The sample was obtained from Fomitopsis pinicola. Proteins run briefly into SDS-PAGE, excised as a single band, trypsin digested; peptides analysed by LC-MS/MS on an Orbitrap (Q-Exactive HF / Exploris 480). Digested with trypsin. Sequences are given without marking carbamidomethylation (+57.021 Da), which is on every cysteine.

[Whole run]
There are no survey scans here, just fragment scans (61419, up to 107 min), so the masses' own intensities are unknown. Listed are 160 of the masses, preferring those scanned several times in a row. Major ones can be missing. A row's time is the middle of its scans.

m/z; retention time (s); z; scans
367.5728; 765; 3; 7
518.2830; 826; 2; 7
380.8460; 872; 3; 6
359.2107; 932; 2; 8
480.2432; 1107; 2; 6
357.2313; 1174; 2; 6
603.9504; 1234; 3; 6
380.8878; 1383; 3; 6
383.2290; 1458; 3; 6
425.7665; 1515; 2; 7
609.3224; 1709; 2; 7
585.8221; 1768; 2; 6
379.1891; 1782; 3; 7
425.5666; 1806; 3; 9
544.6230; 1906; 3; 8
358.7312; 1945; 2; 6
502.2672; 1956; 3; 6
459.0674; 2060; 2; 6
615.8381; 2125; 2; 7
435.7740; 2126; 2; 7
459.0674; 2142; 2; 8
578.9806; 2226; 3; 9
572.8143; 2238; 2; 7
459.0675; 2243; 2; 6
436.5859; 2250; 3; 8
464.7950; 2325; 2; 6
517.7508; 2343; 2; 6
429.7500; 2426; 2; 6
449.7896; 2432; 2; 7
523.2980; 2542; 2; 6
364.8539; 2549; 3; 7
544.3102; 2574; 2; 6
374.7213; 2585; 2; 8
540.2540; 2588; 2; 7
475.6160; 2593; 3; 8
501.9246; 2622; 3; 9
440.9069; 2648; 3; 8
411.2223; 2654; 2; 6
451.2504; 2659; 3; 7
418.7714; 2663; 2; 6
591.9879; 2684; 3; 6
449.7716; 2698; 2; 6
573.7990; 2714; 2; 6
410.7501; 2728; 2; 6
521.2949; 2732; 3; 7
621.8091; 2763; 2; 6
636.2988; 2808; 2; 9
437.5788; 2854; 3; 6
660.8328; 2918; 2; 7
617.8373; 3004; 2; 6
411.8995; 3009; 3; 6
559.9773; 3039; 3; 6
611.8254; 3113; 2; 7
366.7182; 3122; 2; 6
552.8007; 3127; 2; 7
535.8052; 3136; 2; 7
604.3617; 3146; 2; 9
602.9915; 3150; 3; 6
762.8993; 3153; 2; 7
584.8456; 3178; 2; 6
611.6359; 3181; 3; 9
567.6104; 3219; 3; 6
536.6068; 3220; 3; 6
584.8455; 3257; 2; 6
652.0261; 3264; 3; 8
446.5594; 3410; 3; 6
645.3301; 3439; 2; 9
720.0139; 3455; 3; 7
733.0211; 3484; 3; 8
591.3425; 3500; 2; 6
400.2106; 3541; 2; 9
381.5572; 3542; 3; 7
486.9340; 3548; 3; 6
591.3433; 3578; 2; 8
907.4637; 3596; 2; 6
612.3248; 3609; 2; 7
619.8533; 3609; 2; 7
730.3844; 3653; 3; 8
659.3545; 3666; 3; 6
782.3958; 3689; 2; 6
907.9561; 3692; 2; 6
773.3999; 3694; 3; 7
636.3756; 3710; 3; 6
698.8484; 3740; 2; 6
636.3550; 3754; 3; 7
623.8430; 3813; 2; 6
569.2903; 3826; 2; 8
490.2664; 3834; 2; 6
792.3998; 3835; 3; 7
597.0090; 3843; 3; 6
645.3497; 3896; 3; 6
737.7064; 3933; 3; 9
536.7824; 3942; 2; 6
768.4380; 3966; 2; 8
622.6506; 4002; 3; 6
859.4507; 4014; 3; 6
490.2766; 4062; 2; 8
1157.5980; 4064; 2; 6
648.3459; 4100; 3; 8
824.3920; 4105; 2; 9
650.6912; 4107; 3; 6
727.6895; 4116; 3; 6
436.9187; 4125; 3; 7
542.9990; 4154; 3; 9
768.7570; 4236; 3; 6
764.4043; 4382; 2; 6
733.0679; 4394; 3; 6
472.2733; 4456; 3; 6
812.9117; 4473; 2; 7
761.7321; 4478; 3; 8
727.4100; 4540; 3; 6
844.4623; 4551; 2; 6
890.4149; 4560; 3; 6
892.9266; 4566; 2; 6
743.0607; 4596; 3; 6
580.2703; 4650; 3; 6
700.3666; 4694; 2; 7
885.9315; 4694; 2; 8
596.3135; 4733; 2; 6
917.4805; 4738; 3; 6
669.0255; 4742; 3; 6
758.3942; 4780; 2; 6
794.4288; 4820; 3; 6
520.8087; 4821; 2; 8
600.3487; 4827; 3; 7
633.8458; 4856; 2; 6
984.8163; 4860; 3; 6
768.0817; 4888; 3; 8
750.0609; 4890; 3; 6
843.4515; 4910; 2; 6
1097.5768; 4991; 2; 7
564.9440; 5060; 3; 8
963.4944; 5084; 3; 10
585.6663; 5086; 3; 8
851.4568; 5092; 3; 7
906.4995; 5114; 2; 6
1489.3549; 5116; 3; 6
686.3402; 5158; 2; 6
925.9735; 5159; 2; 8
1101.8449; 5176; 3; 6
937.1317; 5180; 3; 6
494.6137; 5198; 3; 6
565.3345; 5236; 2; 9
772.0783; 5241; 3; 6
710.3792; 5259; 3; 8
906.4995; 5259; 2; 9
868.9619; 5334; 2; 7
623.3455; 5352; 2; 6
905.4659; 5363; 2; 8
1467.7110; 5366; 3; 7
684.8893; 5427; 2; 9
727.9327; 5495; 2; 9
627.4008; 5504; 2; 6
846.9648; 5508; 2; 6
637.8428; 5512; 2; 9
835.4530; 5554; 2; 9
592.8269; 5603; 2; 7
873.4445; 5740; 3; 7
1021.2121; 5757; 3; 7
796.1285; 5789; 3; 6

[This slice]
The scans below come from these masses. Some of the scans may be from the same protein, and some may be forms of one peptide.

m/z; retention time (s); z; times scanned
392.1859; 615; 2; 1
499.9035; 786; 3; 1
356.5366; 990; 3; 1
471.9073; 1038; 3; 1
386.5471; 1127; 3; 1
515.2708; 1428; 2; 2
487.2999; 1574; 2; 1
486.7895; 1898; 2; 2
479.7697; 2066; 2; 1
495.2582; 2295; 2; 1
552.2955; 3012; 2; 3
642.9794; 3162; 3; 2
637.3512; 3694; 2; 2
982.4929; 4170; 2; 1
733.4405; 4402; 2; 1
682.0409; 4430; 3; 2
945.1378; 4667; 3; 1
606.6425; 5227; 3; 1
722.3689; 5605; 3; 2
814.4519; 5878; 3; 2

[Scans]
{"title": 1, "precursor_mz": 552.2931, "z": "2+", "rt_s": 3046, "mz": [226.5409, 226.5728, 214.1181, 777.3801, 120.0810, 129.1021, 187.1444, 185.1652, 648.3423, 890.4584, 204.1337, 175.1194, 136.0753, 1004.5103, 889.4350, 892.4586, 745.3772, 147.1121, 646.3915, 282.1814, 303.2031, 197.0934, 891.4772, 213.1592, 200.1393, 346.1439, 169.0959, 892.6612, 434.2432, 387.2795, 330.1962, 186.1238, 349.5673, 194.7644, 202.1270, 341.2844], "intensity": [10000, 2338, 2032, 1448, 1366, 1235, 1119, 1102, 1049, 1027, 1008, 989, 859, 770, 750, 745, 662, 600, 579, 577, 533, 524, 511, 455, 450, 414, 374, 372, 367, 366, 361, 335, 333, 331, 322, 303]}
Labelled peaks:
- 214.12: b2
- 777.38: y7
- 129.10: y1-H2O
- 648.34: y6
- 890.46: y8
- 204.13: y2
- 1004.51: y9
- 147.11: y1
- 303.20: y3
- 197.09: b2-NH3
- 346.14: int. VDM
- 434.24: y4
- 186.12: a2
Ranked matches:
1. VNIEVDMVGK | 99%
Source protein: Riboflavin synthase (FOMPIDRAFT_1025294, S8FDY5, Fomitopsis schrenkii)

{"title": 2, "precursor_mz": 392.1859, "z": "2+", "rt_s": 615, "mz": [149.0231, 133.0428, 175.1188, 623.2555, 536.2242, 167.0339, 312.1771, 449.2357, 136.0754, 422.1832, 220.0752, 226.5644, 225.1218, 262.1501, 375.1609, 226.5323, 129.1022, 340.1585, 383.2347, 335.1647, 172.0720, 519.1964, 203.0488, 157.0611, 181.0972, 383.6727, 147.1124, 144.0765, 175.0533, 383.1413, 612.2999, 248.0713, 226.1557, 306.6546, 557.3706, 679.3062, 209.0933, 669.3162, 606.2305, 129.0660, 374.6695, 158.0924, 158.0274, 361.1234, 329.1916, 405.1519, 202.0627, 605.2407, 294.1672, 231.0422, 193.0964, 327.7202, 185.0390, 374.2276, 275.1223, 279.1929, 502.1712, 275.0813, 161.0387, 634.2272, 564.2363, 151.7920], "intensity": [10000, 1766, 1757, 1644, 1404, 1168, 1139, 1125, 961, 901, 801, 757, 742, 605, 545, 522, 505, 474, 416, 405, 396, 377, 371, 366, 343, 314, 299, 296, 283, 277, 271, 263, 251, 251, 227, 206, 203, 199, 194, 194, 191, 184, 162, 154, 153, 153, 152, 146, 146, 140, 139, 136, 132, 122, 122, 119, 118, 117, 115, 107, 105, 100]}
Labelled peaks: nothing assigned
Ranked matches: no reliable match

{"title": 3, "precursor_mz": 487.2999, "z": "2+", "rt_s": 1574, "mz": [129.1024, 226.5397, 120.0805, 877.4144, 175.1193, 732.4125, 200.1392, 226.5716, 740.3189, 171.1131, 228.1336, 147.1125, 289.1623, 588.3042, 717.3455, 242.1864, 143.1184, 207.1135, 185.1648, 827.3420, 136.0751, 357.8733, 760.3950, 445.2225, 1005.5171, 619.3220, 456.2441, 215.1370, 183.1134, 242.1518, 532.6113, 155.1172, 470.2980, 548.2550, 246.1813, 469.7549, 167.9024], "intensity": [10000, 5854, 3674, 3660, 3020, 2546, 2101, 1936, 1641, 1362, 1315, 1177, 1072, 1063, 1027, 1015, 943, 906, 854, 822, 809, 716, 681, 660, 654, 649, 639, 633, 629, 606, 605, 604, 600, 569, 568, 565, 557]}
Labelled peaks:
- 129.10: y1-H2O
- 732.41: y6
- 147.11: y1
- 242.19: b2
- 619.32: y5
Ranked matches:
1. KLLETELK | 60%
2. anything else | 40%
Source protein: Sas10 C-terminal domain-containing protein (FOMPIDRAFT_1054802, S8DU53, Fomitopsis schrenkii), if the peptide is right

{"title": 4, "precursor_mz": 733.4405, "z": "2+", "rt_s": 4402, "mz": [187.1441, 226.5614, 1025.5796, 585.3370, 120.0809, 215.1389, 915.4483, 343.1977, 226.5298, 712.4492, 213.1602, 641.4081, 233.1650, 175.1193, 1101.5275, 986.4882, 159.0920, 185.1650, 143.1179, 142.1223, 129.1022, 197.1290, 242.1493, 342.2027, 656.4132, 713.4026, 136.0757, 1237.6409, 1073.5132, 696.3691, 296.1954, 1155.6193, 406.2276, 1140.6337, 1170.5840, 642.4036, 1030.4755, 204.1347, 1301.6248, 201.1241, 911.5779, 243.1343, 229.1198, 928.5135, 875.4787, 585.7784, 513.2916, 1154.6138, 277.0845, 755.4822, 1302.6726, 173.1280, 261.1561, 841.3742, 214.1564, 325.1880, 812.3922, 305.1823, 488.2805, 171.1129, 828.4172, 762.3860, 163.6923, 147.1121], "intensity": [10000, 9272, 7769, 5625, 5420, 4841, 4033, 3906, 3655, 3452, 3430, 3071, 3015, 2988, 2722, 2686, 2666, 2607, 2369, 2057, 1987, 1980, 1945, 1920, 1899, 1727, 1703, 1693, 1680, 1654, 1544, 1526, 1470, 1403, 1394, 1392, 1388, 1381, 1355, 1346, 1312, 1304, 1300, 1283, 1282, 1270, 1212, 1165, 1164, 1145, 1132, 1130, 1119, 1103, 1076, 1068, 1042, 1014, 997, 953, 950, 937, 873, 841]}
Labelled peaks:
- 213.16: b2
- 175.12: y1
- 185.17: a2
- 656.41: y6
- 1140.63: y11
- 911.58: y9
- 755.48: y7
Ranked matches:
1. VIINDGVVPLTGIR | 80%
2. anything else | 20%
Source protein: Phytase (FOMPIDRAFT_96572, S8EP71, Fomitopsis schrenkii), if the peptide is right
Probably mixed in: TIQLVELVM(+15.99)EPTDAPGALKR, charge 3, m/z 733.07; its peaks: b2 215.14, b3 343.20, y6 641.41, y7 712.45, y10 1025.58, y11 1154.61

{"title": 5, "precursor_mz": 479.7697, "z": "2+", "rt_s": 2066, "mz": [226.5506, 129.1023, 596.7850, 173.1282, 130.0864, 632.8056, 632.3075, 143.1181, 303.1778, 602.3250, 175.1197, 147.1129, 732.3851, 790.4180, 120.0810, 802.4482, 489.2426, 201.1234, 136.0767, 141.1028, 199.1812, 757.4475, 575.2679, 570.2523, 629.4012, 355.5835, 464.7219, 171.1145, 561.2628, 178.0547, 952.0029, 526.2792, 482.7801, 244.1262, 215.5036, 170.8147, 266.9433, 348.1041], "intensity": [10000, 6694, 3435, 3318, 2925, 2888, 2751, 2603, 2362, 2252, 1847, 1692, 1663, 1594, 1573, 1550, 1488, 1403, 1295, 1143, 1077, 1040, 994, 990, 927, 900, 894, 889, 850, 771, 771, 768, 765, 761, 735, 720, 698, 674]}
Labelled peaks:
- 129.10: a2
- 303.18: y2
- 602.33: y5
- 175.12: y1
- 802.45: y7
- 489.24: y4
- 244.13: b3
Ranked matches:
1. GVSLLADQR | 90%
Source protein: ELYS-like domain-containing protein (FOMPIDRAFT_59696, S8ECG7, Fomitopsis schrenkii)

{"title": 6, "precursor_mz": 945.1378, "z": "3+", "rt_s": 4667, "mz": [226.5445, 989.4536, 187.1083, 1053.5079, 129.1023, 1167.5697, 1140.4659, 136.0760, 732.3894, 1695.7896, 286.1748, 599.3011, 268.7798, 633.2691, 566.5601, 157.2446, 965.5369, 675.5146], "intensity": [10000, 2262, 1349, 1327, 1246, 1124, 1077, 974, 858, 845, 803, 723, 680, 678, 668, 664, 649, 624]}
Labelled peaks:
- 989.45: y16(2+)
- 187.11: b2
- 1053.51: y17(2+)
- 1167.57: y19(2+)
- 732.39: y6
- 286.17: b3
Ranked matches:
1. SVVTLEVKPWDDETDMQKLEESVR | 90%
Source protein: Translation elongation factor EF1B beta/delta subunit guanine nucleotide exchange domain-containing protein (FOMPIDRAFT_1024476, S8E160, Fomitopsis schrenkii)

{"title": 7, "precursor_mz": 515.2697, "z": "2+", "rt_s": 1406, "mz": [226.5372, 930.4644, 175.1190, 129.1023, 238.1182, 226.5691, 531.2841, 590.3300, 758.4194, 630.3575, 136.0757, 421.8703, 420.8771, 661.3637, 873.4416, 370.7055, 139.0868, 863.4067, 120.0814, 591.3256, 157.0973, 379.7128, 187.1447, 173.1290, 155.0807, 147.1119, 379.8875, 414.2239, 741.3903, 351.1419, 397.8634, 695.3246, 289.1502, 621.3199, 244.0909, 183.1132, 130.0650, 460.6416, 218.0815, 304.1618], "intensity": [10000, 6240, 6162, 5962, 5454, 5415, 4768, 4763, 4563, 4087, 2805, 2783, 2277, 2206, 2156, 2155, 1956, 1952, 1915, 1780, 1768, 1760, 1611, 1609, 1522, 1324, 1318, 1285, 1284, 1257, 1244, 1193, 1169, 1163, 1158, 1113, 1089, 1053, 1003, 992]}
Labelled peaks:
- 930.46: y8
- 175.12: y1
- 129.10: a2
- 531.28: y4
- 758.42: y6
- 630.36: y5
- 873.44: y7
- 370.71: y6-H2O(2+)
- 139.09: b2-H2O
- 157.10: b2
- 379.71: y6(2+)
- 741.39: y6-NH3
- 244.09: int. DQ
- 304.16: y2
Ranked matches:
1. VGDQVNLER | 99%
Source protein: Riboflavin synthase (FOMPIDRAFT_1025294, S8FDY5, Fomitopsis schrenkii)

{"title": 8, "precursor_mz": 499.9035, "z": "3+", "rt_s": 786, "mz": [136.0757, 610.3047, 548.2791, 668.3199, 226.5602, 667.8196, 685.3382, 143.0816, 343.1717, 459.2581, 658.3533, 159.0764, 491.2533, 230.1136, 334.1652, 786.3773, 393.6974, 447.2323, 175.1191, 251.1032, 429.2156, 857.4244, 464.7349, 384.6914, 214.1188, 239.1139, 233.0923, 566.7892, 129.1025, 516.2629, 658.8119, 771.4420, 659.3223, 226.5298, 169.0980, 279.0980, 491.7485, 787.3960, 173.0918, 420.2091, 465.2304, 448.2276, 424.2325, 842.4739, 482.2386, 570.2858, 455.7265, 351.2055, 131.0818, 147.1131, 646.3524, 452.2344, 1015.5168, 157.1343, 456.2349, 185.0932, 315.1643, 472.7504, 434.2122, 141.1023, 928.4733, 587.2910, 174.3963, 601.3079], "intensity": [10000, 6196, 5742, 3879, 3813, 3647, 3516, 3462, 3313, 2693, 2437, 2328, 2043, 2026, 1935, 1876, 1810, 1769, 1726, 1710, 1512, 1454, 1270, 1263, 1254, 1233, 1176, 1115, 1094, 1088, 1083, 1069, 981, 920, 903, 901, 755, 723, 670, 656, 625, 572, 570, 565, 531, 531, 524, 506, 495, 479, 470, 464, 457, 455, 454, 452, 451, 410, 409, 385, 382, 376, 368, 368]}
Labelled peaks:
- 136.08: imm(Y)
- 610.30: y11(2+)
- 668.32: y12(2+) isotope
- 667.82: y12(2+)
- 343.17: int. GER
- 175.12: y1
- 251.10: a2
- 566.79: y10(2+)
- 516.26: y9(2+)
- 658.81: y12-H2O(2+)
- 279.10: b2
- 351.21: y5(2+)
- 472.75: y8(2+)
Ranked matches:
1. YDSTSGGEREIQR | 99%
Source protein: 26S proteasome regulatory subunit 4 homolog (FOMPIDRAFT_1023309, S8FJ27, Fomitopsis schrenkii)

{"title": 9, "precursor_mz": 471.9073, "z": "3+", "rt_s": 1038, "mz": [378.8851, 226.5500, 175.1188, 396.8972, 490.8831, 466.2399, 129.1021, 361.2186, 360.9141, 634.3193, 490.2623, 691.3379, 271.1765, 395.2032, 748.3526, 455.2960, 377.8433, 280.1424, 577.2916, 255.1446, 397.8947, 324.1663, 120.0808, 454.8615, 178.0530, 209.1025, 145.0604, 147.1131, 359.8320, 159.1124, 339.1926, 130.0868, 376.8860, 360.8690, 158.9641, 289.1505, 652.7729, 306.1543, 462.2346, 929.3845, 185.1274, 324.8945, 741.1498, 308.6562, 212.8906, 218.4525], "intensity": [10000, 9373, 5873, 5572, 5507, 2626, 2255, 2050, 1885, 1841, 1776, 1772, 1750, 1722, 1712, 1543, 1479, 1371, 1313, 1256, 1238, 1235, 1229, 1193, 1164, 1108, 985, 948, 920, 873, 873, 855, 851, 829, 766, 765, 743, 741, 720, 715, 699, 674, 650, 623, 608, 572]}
Labelled peaks:
- 175.12: y1
- 466.24: b5
- 361.22: y3
- 634.32: y6
- 490.26: y4
- 691.34: y7
- 395.20: b4
- 748.35: y8
- 280.14: y5-H2O(2+)
- 577.29: y5
- 324.17: b3
- 159.11: a2
- 289.15: y5(2+)
- 306.15: b3-H2O
- 308.66: y6-H2O(2+)
Ranked matches:
1. SVHAALSGGGSESVR | 99%
Source protein: Riboflavin synthase (FOMPIDRAFT_1025294, S8FDY5, Fomitopsis schrenkii)

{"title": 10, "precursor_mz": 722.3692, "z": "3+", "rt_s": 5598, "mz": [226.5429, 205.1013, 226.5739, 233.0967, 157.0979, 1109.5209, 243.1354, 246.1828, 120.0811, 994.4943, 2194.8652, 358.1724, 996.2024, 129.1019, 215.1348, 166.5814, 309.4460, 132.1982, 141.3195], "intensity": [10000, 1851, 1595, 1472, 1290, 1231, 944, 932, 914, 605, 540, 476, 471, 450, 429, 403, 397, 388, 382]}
Labelled peaks:
- 205.10: a2
- 233.10: b2
- 1109.52: y10
- 246.18: y2
- 120.08: imm(F)
- 994.49: y9
- 129.10: y1-H2O
Ranked matches:
1. TMLELLNQLDGFDTRGDVK | 60%
2. anything else | 40%
Source protein: 26S proteasome regulatory subunit 4 homolog (FOMPIDRAFT_1023309, S8FJ27, Fomitopsis schrenkii), if the peptide is right

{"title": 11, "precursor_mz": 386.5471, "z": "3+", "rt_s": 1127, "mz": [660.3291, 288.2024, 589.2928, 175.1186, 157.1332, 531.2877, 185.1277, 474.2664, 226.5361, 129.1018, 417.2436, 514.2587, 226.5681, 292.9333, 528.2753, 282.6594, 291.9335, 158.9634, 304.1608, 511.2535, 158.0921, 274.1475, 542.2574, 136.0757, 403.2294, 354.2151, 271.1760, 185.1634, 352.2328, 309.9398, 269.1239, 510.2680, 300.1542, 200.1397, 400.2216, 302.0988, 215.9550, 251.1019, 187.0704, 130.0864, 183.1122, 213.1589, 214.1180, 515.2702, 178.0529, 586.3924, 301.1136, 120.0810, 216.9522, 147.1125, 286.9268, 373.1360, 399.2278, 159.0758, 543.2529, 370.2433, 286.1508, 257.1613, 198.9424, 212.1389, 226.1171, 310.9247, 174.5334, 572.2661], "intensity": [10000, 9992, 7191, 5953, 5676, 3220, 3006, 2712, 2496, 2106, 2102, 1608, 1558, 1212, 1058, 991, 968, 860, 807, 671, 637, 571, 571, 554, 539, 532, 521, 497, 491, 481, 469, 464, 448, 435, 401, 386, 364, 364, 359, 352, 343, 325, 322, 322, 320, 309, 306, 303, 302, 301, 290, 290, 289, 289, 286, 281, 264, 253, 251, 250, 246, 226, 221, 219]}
Relative to scan 7, this peptide measures about 128.09 Da heavier. The peaks in common include scan 7's y1, y2 and y4.
Labelled peaks:
- 175.12: y1
- 531.29: y4
- 417.24: y3
- 514.26: y4-NH3
- 528.28: b5
- 304.16: y2
- 511.25: b5-NH3
- 158.09: y1-NH3
- 510.27: b5-H2O
- 400.22: b4
- 515.27: y9(2+)
- 301.11: int. GDQ
- 399.23: y3-H2O
- 286.15: y2-H2O
Ranked matches:
1. KVGDQVNLER | 99%
Source protein: Riboflavin synthase (FOMPIDRAFT_1025294, S8FDY5, Fomitopsis schrenkii)

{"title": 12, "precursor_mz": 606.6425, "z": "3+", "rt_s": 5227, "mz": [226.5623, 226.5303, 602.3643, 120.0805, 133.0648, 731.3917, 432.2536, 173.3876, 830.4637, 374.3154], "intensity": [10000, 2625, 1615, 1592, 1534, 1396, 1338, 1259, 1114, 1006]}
Labelled peaks:
- 602.36: y6
- 731.39: y7
- 432.25: y4
- 830.46: y8
Ranked matches:
1. LSDSEEEVVVEAVGSLR | 90%
Source protein: SYO1-like TPR repeats domain-containing protein (FOMPIDRAFT_1040483, S8FYR9, Fomitopsis schrenkii)

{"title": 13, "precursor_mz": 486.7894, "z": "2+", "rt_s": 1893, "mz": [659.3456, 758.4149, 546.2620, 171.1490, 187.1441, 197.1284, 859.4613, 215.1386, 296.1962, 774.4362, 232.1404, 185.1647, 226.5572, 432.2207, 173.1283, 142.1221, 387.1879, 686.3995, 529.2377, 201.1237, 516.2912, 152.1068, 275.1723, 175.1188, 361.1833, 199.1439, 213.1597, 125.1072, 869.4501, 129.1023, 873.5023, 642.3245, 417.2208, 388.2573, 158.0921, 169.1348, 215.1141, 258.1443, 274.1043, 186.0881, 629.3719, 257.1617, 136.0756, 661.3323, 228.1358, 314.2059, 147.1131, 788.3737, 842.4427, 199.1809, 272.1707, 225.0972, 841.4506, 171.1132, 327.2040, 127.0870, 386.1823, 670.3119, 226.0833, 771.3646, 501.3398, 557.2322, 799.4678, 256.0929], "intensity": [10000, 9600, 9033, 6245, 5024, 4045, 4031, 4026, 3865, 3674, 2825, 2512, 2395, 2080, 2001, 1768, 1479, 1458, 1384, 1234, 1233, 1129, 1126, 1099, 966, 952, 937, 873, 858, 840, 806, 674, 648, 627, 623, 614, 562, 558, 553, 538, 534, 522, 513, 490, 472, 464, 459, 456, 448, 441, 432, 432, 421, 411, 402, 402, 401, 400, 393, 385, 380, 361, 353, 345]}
Labelled peaks:
- 171.15: a2
- 774.44: y7
- 275.17: y2
- 199.14: b2
- 129.10: y1-H2O
- 873.50: y8
- 388.26: y3
- 258.14: y2-NH3
- 257.16: y2-H2O
- 147.11: y1
- 501.34: y4
Ranked matches:
1. VVGSELIQK | 90%
Source protein: 26S proteasome regulatory subunit 4 homolog (FOMPIDRAFT_1023309, S8FJ27, Fomitopsis schrenkii)
Probably mixed in: LTVLNAEGR, charge 2, m/z 486.78; its peaks: y1 175.12, b2 215.14, y2 232.14, b3 314.21, y3 361.18, y4 432.22, y5 546.26, y6 659.35, y7 758.41, y8 859.46

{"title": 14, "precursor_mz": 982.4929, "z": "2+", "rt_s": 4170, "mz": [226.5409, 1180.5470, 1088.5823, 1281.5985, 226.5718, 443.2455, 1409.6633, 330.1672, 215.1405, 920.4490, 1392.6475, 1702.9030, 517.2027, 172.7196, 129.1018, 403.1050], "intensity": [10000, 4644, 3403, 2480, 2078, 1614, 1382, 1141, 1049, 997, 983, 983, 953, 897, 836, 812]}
Labelled peaks: nothing assigned
Ranked matches: not identified

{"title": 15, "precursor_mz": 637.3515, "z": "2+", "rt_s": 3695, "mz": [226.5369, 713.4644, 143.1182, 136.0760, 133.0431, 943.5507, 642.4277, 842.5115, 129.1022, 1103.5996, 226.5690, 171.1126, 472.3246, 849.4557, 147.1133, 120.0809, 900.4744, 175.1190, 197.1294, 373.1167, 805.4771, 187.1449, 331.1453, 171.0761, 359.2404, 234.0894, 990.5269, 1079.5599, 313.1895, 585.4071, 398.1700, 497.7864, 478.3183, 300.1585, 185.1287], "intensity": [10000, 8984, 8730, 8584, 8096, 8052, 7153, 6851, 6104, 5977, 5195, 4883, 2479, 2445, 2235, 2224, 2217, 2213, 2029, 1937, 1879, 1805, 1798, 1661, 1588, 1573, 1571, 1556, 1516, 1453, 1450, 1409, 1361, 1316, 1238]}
Labelled peaks:
- 713.46: y7
- 143.12: a2
- 133.04: imm(C(cam))
- 943.55: y9
- 642.43: y6
- 842.51: y8
- 1103.60: y10
- 171.11: b2
- 472.32: y4
- 175.12: y1
- 331.15: b3
- 359.24: y3
- 585.41: y5
- 185.13: int. LA
Ranked matches:
1. AVCTEAGLLALR | 99%
Source protein: 26S proteasome regulatory subunit 4 homolog (FOMPIDRAFT_1023309, S8FJ27, Fomitopsis schrenkii)

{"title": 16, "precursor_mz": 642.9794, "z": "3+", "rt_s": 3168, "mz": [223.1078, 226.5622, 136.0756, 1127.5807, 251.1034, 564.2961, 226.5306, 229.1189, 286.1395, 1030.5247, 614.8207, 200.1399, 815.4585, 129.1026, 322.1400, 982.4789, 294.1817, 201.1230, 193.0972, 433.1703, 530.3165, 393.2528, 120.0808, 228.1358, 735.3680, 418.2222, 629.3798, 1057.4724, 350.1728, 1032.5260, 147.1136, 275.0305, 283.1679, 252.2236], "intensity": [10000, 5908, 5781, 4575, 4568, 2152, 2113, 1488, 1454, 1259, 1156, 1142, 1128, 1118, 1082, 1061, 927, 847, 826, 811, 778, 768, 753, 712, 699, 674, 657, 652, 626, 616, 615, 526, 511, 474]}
Labelled peaks:
- 223.11: a2
- 136.08: imm(Y)
- 1127.58: y10
- 251.10: b2
- 564.30: y10(2+)
- 229.12: int. VE
- 286.14: int. VEG
- 1030.52: y9
- 614.82: y11(2+)
- 129.10: y1-H2O
- 322.14: int. GYT
- 294.18: y2
- 201.12: int. VE-CO
- 530.32: y4
- 393.25: y3
- 120.08: imm(F)
- 629.38: y5
- 350.17: b3
- 147.11: y1
Ranked matches:
1. SYVEGYTPSQADVHVFK | 99%
Source protein: Translation elongation factor EF1B beta/delta subunit guanine nucleotide exchange domain-containing protein (FOMPIDRAFT_1024476, S8E160, Fomitopsis schrenkii)

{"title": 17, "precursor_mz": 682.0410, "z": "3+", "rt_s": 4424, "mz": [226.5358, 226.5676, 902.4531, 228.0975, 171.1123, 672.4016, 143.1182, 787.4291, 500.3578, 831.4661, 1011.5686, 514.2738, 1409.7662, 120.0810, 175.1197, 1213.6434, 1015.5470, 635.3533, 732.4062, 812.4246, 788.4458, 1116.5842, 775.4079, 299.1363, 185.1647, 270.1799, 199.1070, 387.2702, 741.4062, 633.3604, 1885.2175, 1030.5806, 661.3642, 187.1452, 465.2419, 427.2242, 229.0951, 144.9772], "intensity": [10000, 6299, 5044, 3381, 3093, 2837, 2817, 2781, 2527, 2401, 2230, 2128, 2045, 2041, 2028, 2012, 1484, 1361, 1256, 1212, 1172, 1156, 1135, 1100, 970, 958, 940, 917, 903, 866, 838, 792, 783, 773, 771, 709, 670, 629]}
Labelled peaks: nothing assigned
Ranked matches: no reliable match

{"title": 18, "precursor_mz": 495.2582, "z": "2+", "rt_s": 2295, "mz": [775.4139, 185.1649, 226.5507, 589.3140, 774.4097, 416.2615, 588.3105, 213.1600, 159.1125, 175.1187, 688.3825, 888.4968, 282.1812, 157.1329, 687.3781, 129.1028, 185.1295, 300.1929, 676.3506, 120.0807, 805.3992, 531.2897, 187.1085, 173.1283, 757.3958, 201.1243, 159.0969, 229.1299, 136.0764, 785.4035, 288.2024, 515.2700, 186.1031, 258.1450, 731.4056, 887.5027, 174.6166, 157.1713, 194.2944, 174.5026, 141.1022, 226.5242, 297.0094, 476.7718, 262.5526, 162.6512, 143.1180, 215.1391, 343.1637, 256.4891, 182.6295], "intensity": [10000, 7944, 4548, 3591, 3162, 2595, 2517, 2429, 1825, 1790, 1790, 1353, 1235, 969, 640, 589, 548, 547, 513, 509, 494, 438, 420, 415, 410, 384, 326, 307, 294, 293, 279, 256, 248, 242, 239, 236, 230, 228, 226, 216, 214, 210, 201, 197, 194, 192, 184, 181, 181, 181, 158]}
Labelled peaks:
- 175.12: y1
- 157.13: a2
- 185.13: b2
- 676.35: y6
- 805.40: y7
- 288.20: y2
Ranked matches:
1. ALEMGAEIR | 40%
2. anything else | 60%
Source protein: HotDog ACOT-type domain-containing protein (FOMPIDRAFT_1128775, S8FFW1, Fomitopsis schrenkii), if the peptide is right
Probably mixed in: VLSVGDGIAR, charge 2, m/z 493.78; its peaks: b2 213.16, b3 300.19, y4 416.26, y5 531.29, y6 588.31, y7 687.38, y8 774.41, y9 887.50

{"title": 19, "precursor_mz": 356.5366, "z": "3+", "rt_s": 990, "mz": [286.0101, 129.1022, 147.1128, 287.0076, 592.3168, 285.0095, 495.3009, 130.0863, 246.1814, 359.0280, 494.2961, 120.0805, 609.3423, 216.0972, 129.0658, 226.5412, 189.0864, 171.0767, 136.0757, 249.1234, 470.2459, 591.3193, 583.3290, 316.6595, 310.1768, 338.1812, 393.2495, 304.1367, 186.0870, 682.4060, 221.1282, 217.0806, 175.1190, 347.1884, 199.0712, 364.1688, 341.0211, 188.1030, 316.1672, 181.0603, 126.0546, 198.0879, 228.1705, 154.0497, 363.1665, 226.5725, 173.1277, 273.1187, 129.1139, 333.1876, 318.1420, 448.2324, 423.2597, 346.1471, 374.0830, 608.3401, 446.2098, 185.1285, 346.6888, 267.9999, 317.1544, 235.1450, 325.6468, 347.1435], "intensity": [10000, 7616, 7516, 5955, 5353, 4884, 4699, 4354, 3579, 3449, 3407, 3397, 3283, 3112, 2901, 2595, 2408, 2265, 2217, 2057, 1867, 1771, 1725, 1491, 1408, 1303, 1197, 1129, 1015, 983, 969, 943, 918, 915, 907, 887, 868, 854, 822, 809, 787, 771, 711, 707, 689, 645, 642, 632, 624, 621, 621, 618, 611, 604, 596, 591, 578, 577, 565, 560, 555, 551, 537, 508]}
Labelled peaks:
- 470.25: y4
- 583.33: y5
- 175.12: y1
- 173.13: a2
- 129.11: imm(R)
- 333.19: y3
Ranked matches:
1. LSGQVIHTGR | 90%
Source protein: HotDog ACOT-type domain-containing protein (FOMPIDRAFT_1128775, S8FFW1, Fomitopsis schrenkii)

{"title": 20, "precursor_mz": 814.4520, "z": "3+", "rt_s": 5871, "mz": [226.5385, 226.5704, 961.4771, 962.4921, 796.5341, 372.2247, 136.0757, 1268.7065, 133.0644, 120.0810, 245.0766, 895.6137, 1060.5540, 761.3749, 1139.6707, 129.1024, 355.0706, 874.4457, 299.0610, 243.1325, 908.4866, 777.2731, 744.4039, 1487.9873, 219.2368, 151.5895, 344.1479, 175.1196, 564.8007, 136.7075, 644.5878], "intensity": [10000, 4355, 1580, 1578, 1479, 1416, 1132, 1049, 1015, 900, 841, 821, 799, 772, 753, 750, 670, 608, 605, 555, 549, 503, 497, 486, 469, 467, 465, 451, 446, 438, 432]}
Labelled peaks:
- 961.48: y8
- 796.53: b7
- 1268.71: b11
- 895.61: b8
- 1060.55: y9
- 761.37: y6
- 1139.67: b10
- 129.10: y1-H2O
- 874.45: y7
- 344.15: int. VED
Ranked matches:
1. KLQITLVVEDELVSLDELQEK | 90%
Source protein: Translation elongation factor EF1B beta/delta subunit guanine nucleotide exchange domain-containing protein (FOMPIDRAFT_1024476, S8E160, Fomitopsis schrenkii)

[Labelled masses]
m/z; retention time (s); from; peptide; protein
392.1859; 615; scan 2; not assigned; -
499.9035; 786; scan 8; YDSTSGGEREIQR; 26S proteasome regulatory subunit 4 homolog (S8FJ27)
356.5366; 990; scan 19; LSGQVIHTGR; HotDog ACOT-type domain-containing protein (S8FFW1)
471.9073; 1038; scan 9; SVHAALSGGGSESVR; Riboflavin synthase (S8FDY5)
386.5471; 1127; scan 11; KVGDQVNLER; Riboflavin synthase (S8FDY5)
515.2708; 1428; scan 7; VGDQVNLER; Riboflavin synthase (S8FDY5)
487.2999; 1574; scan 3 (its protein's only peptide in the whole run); KLLETELK (uncertain); Sas10 C-terminal domain-containing protein (S8DU53), if the peptide is right (rests on one peptide)
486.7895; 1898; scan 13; VVGSELIQK; 26S proteasome regulatory subunit 4 homolog (S8FJ27)
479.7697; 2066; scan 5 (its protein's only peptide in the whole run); GVSLLADQR; ELYS-like domain-containing protein (S8ECG7) (rests on one peptide)
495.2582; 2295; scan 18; ALEMGAEIR (only a guess); HotDog ACOT-type domain-containing protein (S8FFW1), if the peptide is right
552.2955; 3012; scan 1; VNIEVDMVGK; Riboflavin synthase (S8FDY5)
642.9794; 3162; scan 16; SYVEGYTPSQADVHVFK; Translation elongation factor EF1B beta/delta subunit guanine nucleotide exchange domain-containing protein (S8E160)
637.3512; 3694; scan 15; AVCTEAGLLALR; 26S proteasome regulatory subunit 4 homolog (S8FJ27)
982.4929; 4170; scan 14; not assigned; -
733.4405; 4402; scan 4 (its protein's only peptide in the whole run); VIINDGVVPLTGIR (uncertain); Phytase (S8EP71), if the peptide is right (rests on one peptide)
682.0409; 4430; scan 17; not assigned; -
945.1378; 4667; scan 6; SVVTLEVKPWDDETDMQKLEESVR; Translation elongation factor EF1B beta/delta subunit guanine nucleotide exchange domain-containing protein (S8E160)
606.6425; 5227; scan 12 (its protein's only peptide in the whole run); LSDSEEEVVVEAVGSLR; SYO1-like TPR repeats domain-containing protein (S8FYR9) (rests on one peptide)
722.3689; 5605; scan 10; TMLELLNQLDGFDTRGDVK (uncertain); 26S proteasome regulatory subunit 4 homolog (S8FJ27), if the peptide is right
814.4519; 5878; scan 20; KLQITLVVEDELVSLDELQEK; Translation elongation factor EF1B beta/delta subunit guanine nucleotide exchange domain-containing protein (S8E160)

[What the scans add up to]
- Scans 1, 7, 9 and 11: 4 peptides of Riboflavin synthase (FOMPIDRAFT_1025294, S8FDY5, Fomitopsis schrenkii). These scans cover residues 81-90, 191-200 and 205-219 of its 236 residues.
- Scans 6, 16 and 20: 3 peptides of Translation elongation factor EF1B beta/delta subunit guanine nucleotide exchange domain-containing protein (FOMPIDRAFT_1024476, S8E160, Fomitopsis schrenkii). These scans cover residues 16-32, 126-149 and 172-192 of its 211 residues.
- Scans 8, 13 and 15: 3 peptides of 26S proteasome regulatory subunit 4 homolog (FOMPIDRAFT_1023309, S8FJ27, Fomitopsis schrenkii). These scans cover residues 261-269, 306-318 and 408-419 of its 451 residues. Scan 10 may belong here too.